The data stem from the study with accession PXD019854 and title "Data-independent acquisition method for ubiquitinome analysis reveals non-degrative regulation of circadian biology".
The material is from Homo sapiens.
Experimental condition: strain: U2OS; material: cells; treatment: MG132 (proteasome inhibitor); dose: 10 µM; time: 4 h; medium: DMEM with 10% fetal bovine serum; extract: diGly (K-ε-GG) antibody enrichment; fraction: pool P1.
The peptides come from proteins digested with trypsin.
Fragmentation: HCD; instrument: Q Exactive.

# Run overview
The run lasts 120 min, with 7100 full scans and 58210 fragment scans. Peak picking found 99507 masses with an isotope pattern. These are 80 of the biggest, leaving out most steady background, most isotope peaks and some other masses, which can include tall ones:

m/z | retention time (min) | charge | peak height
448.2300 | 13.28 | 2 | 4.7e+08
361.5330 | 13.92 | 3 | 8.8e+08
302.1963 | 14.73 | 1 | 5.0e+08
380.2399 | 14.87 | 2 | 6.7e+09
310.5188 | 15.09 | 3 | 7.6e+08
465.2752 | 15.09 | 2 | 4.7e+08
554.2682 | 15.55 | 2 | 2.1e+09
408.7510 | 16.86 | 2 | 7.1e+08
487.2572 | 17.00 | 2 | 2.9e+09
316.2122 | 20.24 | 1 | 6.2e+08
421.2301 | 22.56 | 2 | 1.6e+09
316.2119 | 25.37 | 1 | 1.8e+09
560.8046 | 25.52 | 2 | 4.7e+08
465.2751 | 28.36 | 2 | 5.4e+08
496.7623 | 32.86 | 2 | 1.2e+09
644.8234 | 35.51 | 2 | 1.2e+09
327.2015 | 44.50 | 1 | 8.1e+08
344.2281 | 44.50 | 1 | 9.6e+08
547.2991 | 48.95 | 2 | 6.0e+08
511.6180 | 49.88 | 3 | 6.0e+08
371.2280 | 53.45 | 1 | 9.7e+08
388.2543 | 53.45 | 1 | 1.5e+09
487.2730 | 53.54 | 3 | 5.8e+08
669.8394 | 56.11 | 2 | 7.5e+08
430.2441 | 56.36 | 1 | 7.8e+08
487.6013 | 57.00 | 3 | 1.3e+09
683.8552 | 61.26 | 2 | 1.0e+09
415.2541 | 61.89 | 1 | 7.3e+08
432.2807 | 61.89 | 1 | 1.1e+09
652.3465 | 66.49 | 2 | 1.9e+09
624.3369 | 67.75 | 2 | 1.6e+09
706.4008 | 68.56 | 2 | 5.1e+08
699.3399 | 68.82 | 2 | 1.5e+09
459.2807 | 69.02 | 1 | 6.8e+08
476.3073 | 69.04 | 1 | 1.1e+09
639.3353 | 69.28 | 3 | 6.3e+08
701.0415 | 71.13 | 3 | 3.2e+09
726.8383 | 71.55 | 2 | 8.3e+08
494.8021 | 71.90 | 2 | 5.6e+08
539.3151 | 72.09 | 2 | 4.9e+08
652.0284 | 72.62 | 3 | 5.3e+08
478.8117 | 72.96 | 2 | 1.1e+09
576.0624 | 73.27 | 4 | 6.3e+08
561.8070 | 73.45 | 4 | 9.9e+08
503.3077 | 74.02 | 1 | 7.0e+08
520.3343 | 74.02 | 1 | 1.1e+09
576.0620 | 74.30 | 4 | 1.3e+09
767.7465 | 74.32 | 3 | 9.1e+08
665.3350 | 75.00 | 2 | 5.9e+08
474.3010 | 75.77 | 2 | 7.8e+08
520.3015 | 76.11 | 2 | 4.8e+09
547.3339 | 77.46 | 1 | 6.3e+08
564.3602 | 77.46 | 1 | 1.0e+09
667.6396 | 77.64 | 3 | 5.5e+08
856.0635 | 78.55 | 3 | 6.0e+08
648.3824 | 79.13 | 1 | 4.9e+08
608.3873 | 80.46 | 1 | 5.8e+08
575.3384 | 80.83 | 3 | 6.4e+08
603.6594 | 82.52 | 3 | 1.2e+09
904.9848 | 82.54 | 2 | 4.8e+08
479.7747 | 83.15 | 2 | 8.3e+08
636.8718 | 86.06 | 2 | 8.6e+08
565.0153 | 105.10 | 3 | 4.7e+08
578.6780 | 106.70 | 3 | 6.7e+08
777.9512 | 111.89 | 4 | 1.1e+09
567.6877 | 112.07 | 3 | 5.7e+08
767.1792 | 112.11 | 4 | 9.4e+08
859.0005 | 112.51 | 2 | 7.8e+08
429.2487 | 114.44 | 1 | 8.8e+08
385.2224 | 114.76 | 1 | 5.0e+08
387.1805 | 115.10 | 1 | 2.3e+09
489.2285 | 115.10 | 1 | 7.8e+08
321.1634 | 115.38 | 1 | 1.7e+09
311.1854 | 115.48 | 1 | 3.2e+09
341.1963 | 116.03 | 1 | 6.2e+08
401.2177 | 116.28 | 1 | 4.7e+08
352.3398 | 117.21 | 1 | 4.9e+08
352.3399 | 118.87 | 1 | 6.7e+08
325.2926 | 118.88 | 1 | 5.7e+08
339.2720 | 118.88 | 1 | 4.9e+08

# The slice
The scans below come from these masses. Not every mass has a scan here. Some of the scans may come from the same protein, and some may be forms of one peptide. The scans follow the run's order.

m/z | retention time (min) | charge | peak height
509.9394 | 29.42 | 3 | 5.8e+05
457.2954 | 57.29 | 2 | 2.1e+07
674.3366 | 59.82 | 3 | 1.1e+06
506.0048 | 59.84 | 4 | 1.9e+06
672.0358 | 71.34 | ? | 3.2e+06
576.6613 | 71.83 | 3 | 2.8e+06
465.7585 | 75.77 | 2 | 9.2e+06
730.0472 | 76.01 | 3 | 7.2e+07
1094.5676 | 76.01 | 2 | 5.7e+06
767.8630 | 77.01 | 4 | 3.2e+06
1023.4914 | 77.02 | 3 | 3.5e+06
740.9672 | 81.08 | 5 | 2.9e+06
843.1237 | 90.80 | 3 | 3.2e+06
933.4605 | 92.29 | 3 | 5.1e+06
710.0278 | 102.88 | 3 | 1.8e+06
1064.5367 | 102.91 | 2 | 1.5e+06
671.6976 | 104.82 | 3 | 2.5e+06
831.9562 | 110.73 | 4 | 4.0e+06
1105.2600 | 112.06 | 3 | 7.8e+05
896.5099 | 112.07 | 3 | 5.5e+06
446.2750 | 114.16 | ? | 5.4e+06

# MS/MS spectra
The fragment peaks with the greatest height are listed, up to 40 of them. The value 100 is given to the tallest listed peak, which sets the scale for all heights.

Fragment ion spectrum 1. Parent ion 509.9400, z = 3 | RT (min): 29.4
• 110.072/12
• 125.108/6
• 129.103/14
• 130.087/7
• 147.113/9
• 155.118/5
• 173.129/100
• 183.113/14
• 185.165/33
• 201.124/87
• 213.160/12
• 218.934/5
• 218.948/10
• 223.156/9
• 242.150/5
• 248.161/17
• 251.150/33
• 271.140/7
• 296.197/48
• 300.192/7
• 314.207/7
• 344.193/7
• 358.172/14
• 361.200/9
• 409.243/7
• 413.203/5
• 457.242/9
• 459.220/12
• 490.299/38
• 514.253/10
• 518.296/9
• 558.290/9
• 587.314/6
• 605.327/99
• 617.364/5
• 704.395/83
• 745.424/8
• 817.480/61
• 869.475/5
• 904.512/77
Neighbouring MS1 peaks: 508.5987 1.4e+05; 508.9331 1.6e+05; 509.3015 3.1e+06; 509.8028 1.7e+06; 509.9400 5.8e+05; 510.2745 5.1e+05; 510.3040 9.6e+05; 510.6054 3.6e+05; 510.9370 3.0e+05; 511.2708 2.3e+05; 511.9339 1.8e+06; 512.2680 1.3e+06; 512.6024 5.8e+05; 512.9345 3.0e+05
Interpreted peaks: y1 +K (147.113), y3 +K[GG]E (518.296), y4 +V (617.364), y6 +GA (745.424), b5 (514.253), y1-H2O (129.103), y1-NH3 (130.087)
What it could be:
1. TPVTDPATGAVK[GG]EK	very likely

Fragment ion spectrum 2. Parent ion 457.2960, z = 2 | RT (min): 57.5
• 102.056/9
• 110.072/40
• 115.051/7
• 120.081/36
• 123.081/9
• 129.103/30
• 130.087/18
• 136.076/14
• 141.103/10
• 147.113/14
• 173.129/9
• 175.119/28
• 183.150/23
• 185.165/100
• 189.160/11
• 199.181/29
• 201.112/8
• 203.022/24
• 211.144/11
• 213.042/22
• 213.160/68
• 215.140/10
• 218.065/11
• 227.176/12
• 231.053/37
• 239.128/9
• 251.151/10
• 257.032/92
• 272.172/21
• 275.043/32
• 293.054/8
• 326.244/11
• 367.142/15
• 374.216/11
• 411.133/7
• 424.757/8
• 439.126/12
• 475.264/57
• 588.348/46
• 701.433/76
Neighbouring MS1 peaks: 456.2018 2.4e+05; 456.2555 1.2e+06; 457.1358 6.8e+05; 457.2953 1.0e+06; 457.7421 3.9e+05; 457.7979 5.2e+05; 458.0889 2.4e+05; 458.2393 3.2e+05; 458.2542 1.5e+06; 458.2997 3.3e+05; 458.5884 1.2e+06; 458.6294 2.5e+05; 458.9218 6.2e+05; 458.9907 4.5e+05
Interpreted peaks: y1 +R (175.119), y4 +AGA (374.216), y5 +T (475.264), y6 +I (588.348), y7 +I (701.433), b2 +LV (213.160), b3 +I (326.244), a2 (185.165)
What it could be:
1. LVIITAGAR	very likely

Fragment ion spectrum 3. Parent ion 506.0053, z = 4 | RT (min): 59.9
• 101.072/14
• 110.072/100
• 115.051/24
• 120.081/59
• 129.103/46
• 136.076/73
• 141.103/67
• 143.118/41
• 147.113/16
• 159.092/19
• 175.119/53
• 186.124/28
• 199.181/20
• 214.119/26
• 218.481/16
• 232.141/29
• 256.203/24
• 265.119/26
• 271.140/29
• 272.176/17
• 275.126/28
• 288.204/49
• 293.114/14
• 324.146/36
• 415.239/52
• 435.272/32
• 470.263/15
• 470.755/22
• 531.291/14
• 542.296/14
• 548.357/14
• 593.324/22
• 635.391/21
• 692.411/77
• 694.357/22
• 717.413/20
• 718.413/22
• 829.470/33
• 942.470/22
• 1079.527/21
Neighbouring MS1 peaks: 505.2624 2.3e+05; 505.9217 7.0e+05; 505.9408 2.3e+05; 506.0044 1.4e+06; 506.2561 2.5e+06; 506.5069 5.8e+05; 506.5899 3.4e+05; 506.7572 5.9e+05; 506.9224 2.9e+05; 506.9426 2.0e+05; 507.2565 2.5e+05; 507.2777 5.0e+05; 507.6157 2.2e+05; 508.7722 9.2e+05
Interpreted peaks: y1 +R (175.119), y2 +L (288.204), y3 +F (435.272), y4 +L (548.357), y5 +S (635.391), y6 +G (692.411), y7 +H (829.470), y7^2+ (415.239), y10^2+ +DLQ (593.324), b4 (542.296), y8-H2O^2+ (470.263), y8-NH3^2+ (470.755), Q immonium (101.072), H immonium (110.072), F immonium (120.081)
What it could be:
1. LK[GG]GEM[Oxidation]M[Oxidation]DLQHGSLFLR	near certain

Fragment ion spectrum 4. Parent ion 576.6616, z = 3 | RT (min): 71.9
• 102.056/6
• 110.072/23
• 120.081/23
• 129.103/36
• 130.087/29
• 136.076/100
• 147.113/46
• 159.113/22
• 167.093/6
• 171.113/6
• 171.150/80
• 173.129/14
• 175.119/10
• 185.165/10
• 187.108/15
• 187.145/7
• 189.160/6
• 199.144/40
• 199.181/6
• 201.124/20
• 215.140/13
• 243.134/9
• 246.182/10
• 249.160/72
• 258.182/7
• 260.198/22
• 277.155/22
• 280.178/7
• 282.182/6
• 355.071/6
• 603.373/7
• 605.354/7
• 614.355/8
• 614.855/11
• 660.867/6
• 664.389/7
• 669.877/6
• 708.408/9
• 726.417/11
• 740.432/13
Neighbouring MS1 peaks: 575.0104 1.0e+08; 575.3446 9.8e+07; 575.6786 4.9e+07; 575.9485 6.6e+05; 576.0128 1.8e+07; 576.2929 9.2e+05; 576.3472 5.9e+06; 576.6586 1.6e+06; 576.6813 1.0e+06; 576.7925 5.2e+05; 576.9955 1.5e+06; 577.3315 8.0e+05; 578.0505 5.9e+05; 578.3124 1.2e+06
Interpreted peaks: y1 +K (147.113), y2 +L (260.198), y5 +TLE (603.373), y6 +H (740.432), y9^2+ +NK[GG]I (605.354), y10^2+ +E (669.877), y11^2+ +L (726.417), b2 +LY (277.155), y1-H2O (129.103), y1-NH3 (130.087), y10-H2O^2+ (660.867), a2 (249.160), internal-TL-CO (187.145), internal-TL (215.140), internal-LE (243.134), E immonium (102.056), H immonium (110.072), Y immonium (136.076)
What it could be:
1. LYLENK[GG]IHTLELK	near certain

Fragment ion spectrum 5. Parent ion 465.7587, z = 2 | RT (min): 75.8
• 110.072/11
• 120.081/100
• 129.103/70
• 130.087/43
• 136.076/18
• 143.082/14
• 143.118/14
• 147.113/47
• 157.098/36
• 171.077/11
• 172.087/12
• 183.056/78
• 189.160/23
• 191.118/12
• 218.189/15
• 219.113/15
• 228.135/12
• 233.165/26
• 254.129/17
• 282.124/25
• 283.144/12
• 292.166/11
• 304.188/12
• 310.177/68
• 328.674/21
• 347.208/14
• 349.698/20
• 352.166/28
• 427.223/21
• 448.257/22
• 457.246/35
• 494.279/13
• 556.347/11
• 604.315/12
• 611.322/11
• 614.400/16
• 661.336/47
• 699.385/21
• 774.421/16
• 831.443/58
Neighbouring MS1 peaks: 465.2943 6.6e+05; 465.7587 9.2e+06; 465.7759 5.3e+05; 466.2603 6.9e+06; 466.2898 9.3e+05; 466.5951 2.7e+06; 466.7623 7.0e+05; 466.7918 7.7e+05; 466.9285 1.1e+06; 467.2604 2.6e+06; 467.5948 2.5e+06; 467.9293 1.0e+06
Interpreted peaks: y1 +K (147.113), y2 +Y (310.177), y3 +F (457.246), y4 +F (604.315), y5 +G (661.336), y6 +L (774.421), y7 +G (831.443), b2 +VG (157.098), y1-NH3 (130.087), y2-H2O (292.166), a2 (129.103), internal-GLG (228.135), internal-GFF (352.166), F immonium (120.081), Y immonium (136.076)
What it could be:
1. VGLGFFYK	near certain

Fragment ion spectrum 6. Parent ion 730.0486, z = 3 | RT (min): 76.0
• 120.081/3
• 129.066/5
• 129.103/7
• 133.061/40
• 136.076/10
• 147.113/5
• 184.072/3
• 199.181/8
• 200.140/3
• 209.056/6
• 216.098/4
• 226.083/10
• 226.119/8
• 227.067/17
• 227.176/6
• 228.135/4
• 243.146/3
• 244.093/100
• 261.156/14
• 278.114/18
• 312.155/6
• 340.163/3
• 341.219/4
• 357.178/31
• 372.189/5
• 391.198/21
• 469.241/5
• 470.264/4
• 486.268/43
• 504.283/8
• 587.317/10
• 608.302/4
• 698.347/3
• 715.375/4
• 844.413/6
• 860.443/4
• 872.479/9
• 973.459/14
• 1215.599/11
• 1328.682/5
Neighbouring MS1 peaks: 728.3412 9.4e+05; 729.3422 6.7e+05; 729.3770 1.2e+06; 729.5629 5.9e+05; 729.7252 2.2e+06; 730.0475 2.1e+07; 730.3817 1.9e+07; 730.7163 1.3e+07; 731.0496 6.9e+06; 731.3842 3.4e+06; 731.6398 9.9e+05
Interpreted peaks: y1 +K (147.113), y2 +N (261.156), y4 +PQ (486.268), y5 +T (587.317), y6 +Q (715.375), y7 +E (844.413), y8 +E (973.459), y9 +K[GG] (1215.599), y9^2+ (608.302), y10 +L (1328.682), b2 +DQ (244.093), b3 +L (357.178), b4 +I (470.264), y1-H2O (129.103), y2-H2O (243.146), y3-NH3 (372.189), y4-NH3 (469.241), y6-NH3 (698.347), b2-H2O (226.083), b2-NH3 (227.067), a2 (216.098), internal-LI-CO (199.181), internal-NL-CO (200.140), internal-PQ (226.119), internal-LI (227.176), internal-NL (228.135), internal-YN (278.114), internal-PQN (340.163), internal-NLL (341.219), internal-IYN (391.198), internal-LIYN (504.283), Y immonium (136.076)
What it could be:
1. DQLIYNLLK[GG]EEQTPQNK	near certain

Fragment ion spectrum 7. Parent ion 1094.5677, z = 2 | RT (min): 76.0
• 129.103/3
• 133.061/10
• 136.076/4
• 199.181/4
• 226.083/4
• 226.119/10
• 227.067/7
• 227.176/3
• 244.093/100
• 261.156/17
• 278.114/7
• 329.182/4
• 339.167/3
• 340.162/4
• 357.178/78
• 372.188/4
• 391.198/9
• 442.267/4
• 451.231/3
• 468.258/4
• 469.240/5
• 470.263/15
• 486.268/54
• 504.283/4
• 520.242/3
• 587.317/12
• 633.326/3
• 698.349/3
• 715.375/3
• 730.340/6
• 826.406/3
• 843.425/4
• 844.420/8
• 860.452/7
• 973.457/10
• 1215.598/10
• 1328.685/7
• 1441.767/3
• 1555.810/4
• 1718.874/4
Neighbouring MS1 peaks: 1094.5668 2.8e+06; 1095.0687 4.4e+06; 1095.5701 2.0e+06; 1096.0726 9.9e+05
The same neutral mass as scan 6, in a different charge state and at about the same time. Shared peaks include scan 6's y2, y4, y5, y6, y7, y8, y9 and y10.
Interpreted peaks: y2 +NK (261.156), y4 +PQ (486.268), y5 +T (587.317), y6 +Q (715.375), y7 +E (844.420), y8 +E (973.457), y9 +K[GG] (1215.598), y10 +L (1328.685), y11 +L (1441.767), y12 +N (1555.810), y13 +Y (1718.874), b2 +DQ (244.093), b3 +L (357.178), b4 +I (470.263), b5 +Y (633.326), b7 +NL (860.452), y1-H2O (129.103), y3-NH3 (372.188), y4-H2O (468.258), y4-NH3 (469.240), y6-NH3 (698.349), y7-H2O (826.406), b2-H2O (226.083), b2-NH3 (227.067), b3-H2O (339.167), b6-NH3 (730.340), b7-NH3 (843.425), a3 (329.182), a4 (442.267), internal-LI-CO (199.181), internal-PQ (226.119), internal-LI (227.176), internal-YN (278.114), internal-PQN (340.162), internal-IYN (391.198), internal-LIYN (504.283), Y immonium (136.076)
What it could be:
1. DQLIYNLLK[GG]EEQTPQNK	near certain

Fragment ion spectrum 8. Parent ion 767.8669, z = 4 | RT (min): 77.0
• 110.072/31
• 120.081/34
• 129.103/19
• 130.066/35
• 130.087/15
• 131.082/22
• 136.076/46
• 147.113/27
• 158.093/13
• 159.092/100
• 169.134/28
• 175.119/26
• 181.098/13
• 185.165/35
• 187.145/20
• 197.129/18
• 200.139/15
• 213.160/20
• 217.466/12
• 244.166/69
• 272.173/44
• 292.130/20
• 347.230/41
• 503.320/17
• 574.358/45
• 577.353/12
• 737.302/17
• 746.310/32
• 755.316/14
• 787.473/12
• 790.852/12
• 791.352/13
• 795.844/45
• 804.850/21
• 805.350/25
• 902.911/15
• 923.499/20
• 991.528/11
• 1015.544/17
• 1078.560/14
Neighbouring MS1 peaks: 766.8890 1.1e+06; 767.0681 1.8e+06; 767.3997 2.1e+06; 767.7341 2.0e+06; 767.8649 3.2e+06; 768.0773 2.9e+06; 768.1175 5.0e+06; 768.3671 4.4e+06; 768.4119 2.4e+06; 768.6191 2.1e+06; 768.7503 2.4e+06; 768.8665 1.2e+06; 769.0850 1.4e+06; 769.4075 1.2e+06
Interpreted peaks: y1 +K (147.113), y3 +SL (347.230), y5 +GV (503.320), y6 +A (574.358), y8 +NV (787.473), y10 +GM[Oxidation] (991.528), y11 +S (1078.560), b14^2+ (755.316), b15^2+ +V (804.850), b17^2+ +PV (902.911), y1-H2O (129.103), y1-NH3 (130.087), b14-H2O^2+ (746.310), b15-H2O^2+ (795.844), internal-VP-CO (169.134), internal-VL-CO (185.165), internal-VP (197.129), internal-VL (213.160), H immonium (110.072), W immonium (159.092), b15^2+ iso1 (805.350)
What it could be:
1. SC[Carbamidomethyl]HGWVLGEHGDSSVPVWSGM[Oxidation]NVAGVSLK	very likely

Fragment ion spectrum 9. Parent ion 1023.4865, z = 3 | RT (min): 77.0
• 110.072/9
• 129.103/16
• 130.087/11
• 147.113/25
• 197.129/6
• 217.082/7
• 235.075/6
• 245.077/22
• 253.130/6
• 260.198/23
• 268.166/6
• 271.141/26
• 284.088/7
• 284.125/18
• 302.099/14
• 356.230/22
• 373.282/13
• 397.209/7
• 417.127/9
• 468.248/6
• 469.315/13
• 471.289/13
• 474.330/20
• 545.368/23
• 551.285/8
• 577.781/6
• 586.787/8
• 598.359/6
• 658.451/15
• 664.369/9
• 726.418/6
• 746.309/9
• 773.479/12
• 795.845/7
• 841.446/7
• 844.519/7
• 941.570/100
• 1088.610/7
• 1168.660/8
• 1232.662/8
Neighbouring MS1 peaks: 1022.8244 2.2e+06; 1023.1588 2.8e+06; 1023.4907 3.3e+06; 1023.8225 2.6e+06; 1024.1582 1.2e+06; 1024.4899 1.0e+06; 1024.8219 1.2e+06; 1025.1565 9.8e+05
Interpreted peaks: y1 +K (147.113), y2 +L (260.198), y1-H2O (129.103), y1-NH3 (130.087), b14-H2O^2+ (746.309), b15-H2O^2+ (795.845), H immonium (110.072)
What it could be:
1. SC[Carbamidomethyl]HGWVLGEHGDSSVPVWSGM[Oxidation]NVAGVSLK	long shot
2. TDTSDSGLYTC[Carbamidomethyl]TVKNSAGSVSSSC[Carbamidomethyl]KLTIK as its M+1 isotope	long shot

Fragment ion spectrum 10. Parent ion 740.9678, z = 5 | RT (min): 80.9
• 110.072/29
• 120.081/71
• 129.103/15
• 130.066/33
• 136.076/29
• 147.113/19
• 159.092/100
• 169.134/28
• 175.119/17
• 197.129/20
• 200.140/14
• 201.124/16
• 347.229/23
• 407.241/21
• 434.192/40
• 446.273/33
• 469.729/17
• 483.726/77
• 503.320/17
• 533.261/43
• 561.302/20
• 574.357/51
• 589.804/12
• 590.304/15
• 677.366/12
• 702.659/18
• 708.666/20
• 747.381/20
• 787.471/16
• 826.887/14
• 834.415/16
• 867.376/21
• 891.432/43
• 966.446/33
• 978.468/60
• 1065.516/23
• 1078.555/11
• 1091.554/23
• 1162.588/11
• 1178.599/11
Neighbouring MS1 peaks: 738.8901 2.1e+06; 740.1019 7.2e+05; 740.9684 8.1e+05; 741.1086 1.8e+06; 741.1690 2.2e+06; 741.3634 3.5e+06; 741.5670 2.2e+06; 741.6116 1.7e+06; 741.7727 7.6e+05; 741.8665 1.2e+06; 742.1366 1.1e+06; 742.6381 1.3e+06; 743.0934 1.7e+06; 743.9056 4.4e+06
Interpreted peaks: y1 +K (147.113), y3 +SL (347.229), y5 +GV (503.320), y6 +A (574.357), y8 +NV (787.471), y11 +SGM[Oxidation] (1078.555), b4 (407.241), y1-H2O (129.103), H immonium (110.072), W immonium (159.092)
What it could be:
1. LGVHPLSC[Carbamidomethyl]HGWVLGEHGDSSVPVW[Oxidation]SGM[Oxidation]NVAGVSLK	long shot
2. LGVHPLSC[Carbamidomethyl]HGW[Oxidation]VLGEHGDSSVPVWSGM[Oxidation]NVAGVSLK	long shot

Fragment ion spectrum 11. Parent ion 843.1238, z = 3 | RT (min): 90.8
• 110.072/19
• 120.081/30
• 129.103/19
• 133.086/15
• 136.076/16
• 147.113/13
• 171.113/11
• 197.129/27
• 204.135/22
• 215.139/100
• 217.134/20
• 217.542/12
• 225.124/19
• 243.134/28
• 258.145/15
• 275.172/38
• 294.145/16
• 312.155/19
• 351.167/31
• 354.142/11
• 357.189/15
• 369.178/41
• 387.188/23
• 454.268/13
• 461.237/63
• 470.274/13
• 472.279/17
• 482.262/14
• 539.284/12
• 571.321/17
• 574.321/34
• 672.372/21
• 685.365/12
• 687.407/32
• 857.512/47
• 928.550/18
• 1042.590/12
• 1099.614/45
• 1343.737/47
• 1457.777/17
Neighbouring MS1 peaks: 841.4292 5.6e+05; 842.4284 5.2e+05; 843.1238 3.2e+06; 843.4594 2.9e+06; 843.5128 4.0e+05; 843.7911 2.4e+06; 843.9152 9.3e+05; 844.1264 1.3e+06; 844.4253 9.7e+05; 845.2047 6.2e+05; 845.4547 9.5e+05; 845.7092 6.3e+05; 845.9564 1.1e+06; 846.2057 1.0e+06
Interpreted peaks: y1 +K (147.113), y2 +G (204.135), y3 +A (275.172), y5 +GE (461.237), y6 +L (574.321), y7 +L (687.407), y9 +GL (857.512), y10 +A (928.550), y11 +N (1042.590), y12 +G (1099.614), y14 +PF (1343.737), y14^2+ (672.372), y15 +N (1457.777), b2 +EL (243.134), b4 +SG (387.188), y1-H2O (129.103), y3-NH3 (258.145), b2-H2O (225.124), b3-H2O (312.155), b4-H2O (369.178), b5-H2O (482.262), b6-H2O (539.284), a2 (215.139), internal-GL (171.113), internal-K[GG]N (357.189), internal-LK[GG]N (470.274), F immonium (120.081)
What it could be:
1. ELSGLGSALK[GG]NPFGNAGLLLGEAGK	near certain

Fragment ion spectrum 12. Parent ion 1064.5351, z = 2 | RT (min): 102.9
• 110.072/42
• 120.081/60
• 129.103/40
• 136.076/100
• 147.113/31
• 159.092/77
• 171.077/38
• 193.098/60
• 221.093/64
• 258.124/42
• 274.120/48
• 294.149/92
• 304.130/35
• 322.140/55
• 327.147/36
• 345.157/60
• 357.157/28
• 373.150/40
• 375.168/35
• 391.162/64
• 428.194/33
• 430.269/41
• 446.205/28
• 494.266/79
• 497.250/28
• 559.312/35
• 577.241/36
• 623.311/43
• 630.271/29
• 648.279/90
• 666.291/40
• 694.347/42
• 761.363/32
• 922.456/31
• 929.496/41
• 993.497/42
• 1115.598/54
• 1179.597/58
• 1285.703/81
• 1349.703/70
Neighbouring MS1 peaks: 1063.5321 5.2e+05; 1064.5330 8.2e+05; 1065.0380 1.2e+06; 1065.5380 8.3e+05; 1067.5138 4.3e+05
Interpreted peaks: y1 +K (147.113), y2 +M[Oxidation] (294.149), y4 +SI (494.266), y5 +E (623.311), y6 +A (694.347), y8 +DL (922.456), y9 +A (993.497), y11 +SV (1179.597), y13 +GL (1349.703), b2 +GY (221.093), b3 +T (322.140), b6 +SWA (666.291), y1-H2O (129.103), y4-CH4SO (430.269), y5-CH4SO (559.312), y9-CH4SO (929.496), y11-CH4SO (1115.598), y13-CH4SO (1285.703), b3-H2O (304.130), b4-H2O (391.162), b5-H2O (577.241), b6-H2O (648.279), b7-H2O (761.363), a2 (193.098), internal-WA (258.124), internal-SW (274.120), internal-SWA-H2O (327.147), internal-SWA (345.157), internal-TSW-H2O (357.157), internal-TSW (375.168), internal-TSWA (446.205), Y immonium (136.076), W immonium (159.092)
What it could be:
1. GYTSWAIGLSVADLAESIM[Oxidation]K	near certain

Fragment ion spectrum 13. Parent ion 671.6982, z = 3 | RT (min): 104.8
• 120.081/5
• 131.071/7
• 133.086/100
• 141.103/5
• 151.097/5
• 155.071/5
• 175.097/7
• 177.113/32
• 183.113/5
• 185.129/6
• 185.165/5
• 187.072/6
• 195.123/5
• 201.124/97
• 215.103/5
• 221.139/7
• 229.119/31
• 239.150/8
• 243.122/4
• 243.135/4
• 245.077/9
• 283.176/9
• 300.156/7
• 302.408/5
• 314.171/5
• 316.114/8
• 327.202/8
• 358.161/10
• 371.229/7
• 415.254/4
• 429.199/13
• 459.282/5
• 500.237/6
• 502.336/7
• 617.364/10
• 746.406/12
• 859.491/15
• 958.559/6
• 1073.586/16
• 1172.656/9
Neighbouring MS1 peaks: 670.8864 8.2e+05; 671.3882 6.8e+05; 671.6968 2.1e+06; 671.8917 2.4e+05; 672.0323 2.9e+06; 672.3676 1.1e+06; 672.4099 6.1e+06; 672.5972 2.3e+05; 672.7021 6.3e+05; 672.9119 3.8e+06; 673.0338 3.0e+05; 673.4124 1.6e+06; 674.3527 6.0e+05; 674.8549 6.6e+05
Interpreted peaks: y3 +K[GG]LK (502.336), y4 +D (617.364), y5 +E (746.406), y6 +I (859.491), y7 +V (958.559), y8 +D (1073.586), y9 +V (1172.656), b2 +DL (229.119), b3 +A (300.156), a2 (201.124), internal-LA (185.129), internal-AD (187.072), internal-VD (215.103), internal-EL (243.135), internal-DE (245.077), internal-ELA (314.171), internal-ADE (316.114), internal-DEL (358.161), internal-LADE (429.199)
What it could be:
1. DLADELALVDVIEDK[GG]LK	very likely
2. DLADELALVDVIEDKLK[GG]	long shot

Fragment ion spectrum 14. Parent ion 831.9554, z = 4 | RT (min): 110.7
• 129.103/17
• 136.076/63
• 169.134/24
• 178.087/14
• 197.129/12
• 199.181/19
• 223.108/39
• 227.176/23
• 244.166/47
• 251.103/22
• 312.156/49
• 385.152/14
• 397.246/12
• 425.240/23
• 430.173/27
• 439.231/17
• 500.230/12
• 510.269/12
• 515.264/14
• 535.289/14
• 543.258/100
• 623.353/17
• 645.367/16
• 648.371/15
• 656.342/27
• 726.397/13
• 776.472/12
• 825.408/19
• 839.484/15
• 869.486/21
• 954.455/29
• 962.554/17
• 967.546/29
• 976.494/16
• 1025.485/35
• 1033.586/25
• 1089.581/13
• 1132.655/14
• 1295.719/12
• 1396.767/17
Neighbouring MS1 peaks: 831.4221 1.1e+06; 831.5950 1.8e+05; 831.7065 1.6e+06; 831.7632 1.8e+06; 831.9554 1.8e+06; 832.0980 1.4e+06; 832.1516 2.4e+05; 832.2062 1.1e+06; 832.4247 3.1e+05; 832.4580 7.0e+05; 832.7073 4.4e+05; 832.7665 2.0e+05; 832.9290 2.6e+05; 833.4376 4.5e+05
Interpreted peaks: y2 +PK (244.166), y5 +SGF (535.289), y6 +I (648.371), y7 +K (776.472), y8 +W (962.554), y9 +A (1033.586), y10 +V (1132.655), y11 +Y (1295.719), y12 +T (1396.767), y15^2+ +DIL (869.486), y17^2+ +PV (967.546), y17^3+ (645.367), b2 +YS (251.103), b8 (976.494), b9 +I (1089.581), y1-H2O (129.103), a2 (223.108), internal-PV-CO (169.134), internal-PV (197.129), internal-LL-CO (199.181), internal-LL (227.176), internal-PVD (312.156), internal-PVDI (425.240), internal-PNC[Carbamidomethyl]K (500.230), internal-PNC[Carbamidomethyl]KLL (726.397), Y immonium (136.076)
What it could be:
1. YSPNC[Carbamidomethyl]KLLIVSNPVDILTYVAWKISGFPK as its M+2 isotope	very likely

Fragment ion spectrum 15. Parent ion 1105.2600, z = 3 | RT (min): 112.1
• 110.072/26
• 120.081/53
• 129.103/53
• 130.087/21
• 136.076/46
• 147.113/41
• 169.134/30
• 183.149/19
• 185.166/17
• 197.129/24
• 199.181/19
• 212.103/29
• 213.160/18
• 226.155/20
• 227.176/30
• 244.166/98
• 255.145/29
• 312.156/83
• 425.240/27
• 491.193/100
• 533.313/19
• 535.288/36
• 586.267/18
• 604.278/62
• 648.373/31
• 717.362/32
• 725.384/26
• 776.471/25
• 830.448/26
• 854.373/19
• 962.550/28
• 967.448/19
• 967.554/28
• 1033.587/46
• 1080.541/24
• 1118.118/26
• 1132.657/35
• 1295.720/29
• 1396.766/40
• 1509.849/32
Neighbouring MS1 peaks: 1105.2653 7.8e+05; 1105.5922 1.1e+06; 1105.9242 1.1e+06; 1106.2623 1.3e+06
Interpreted peaks: y1 +K (147.113), y2 +P (244.166), y5 +SGF (535.288), y6 +I (648.373), y7 +K (776.471), y8 +W (962.550), y9 +A (1033.587), y10 +V (1132.657), y11 +Y (1295.720), y12 +T (1396.766), y13 +L (1509.849), y17^2+ (967.554), b7 (854.373), b9 +LI (1080.541), y1-H2O (129.103), y1-NH3 (130.087), y2-H2O (226.155), internal-PV-CO (169.134), internal-IV-CO (185.166), internal-PV (197.129), internal-LL-CO (199.181), internal-PN (212.103), internal-IV (213.160), internal-LL (227.176), internal-PVD (312.156), internal-PVDI (425.240), internal-PNC[Trioxidation]K (491.193), internal-PNC[Trioxidation]KL (604.278), internal-PNC[Trioxidation]KLL (717.362), F immonium (120.081), Y immonium (136.076)
What it could be:
1. YSPNC[Trioxidation]KLLIVSNPVDILTYVAWKISGFPK	likely

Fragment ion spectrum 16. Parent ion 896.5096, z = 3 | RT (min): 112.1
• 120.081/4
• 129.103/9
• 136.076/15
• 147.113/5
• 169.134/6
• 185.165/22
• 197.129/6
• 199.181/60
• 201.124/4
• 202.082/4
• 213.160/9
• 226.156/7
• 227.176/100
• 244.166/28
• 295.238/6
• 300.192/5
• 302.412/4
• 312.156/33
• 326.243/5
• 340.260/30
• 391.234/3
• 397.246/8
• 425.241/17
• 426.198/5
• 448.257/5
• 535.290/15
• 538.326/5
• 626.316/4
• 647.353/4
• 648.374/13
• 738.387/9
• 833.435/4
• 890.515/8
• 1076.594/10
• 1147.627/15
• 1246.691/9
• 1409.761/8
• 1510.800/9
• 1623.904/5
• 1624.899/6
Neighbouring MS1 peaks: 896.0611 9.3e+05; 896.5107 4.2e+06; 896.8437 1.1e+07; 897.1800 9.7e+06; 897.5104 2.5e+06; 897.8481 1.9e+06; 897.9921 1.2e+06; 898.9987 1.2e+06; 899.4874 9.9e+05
Interpreted peaks: y1 +K (147.113), y2 +P (244.166), y3 +F (391.234), y4 +G (448.257), y5 +S (535.290), y6 +I (648.374), y7 +K[GG] (890.515), y8 +W (1076.594), y9 +A (1147.627), y10 +V (1246.691), y11 +Y (1409.761), y12 +T (1510.800), y13 +L (1623.904), b2 +LL (227.176), b3 +I (340.260), y1-H2O (129.103), y2-H2O (226.156), a2 (199.181), internal-PV-CO (169.134), internal-IV-CO (185.165), internal-PV (197.129), internal-IS (201.124), internal-SN (202.082), internal-IV (213.160), internal-IVS (300.192), internal-PVD (312.156), internal-LIV (326.243), internal-PVDI (425.241), internal-NPVD (426.198), internal-PVDIL (538.326), F immonium (120.081), Y immonium (136.076), y13 iso1 (1624.899)
What it could be:
1. LLIVSNPVDILTYVAWK[GG]ISGFPK	near certain

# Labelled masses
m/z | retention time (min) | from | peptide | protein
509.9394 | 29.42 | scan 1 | TPVTDPATGAVK[GG]EK | ACADVL
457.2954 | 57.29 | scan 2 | LVIITAGAR | LDHA (or a close relative)
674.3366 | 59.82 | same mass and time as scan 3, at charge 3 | LK[GG]GEM[Oxidation]M[Oxidation]DLQHGSLFLR | LDHA
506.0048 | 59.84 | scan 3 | LK[GG]GEM[Oxidation]M[Oxidation]DLQHGSLFLR | LDHA
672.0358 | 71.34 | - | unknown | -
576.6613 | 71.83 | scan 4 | LYLENK[GG]IHTLELK | CCAR2
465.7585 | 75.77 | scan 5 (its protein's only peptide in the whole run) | VGLGFFYK | CAMSAP3 (rests on one peptide)
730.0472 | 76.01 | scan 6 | DQLIYNLLK[GG]EEQTPQNK | LDHA
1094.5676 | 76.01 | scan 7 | DQLIYNLLK[GG]EEQTPQNK | LDHA
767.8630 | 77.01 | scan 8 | SC[Carbamidomethyl]HGWVLGEHGDSSVPVWSGM[Oxidation]NVAGVSLK | LDHA
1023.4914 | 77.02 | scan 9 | SC[Carbamidomethyl]HGWVLGEHGDSSVPVWSGM[Oxidation]NVAGVSLK (only a guess) | LDHA, if the peptide is right
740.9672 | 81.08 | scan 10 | LGVHPLSC[Carbamidomethyl]HGWVLGEHGDSSVPVW[Oxidation]SGM[Oxidation]NVAGVSLK (only a guess) | LDHA, if the peptide is right
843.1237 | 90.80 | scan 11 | ELSGLGSALK[GG]NPFGNAGLLLGEAGK | ACADVL
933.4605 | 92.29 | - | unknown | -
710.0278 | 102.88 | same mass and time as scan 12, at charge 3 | GYTSWAIGLSVADLAESIM[Oxidation]K | LDHA
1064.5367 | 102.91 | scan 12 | GYTSWAIGLSVADLAESIM[Oxidation]K | LDHA
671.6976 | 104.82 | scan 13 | DLADELALVDVIEDK[GG]LK (site uncertain) | LDHA
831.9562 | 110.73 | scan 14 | YSPNC[Carbamidomethyl]KLLIVSNPVDILTYVAWKISGFPK as its M+2 isotope | LDHA
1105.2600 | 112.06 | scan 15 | YSPNC[Trioxidation]KLLIVSNPVDILTYVAWKISGFPK (uncertain) | LDHA, if the peptide is right
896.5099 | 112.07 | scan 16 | LLIVSNPVDILTYVAWK[GG]ISGFPK | LDHA
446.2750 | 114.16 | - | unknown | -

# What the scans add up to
- Scans 1 and 11: 2 peptides of Very long-chain specific acyl-CoA dehydrogenase, mitochondrial (ACADVL, P49748). These scans cover residues 265-278 and 483-507 of its 655 residues.
- Scans 2, 3, 6, 7, 8, 12, 13, 14 and 16: 8 peptides of L-lactate dehydrogenase A chain (LDHA, P00338). These scans cover residues 6-22, 43-73, 91-99, 127-155, 184-212 and 246-265 of its 332 residues. 1 of the peptides could also come from a close relative. Scans 9, 10 and 15 may belong here too.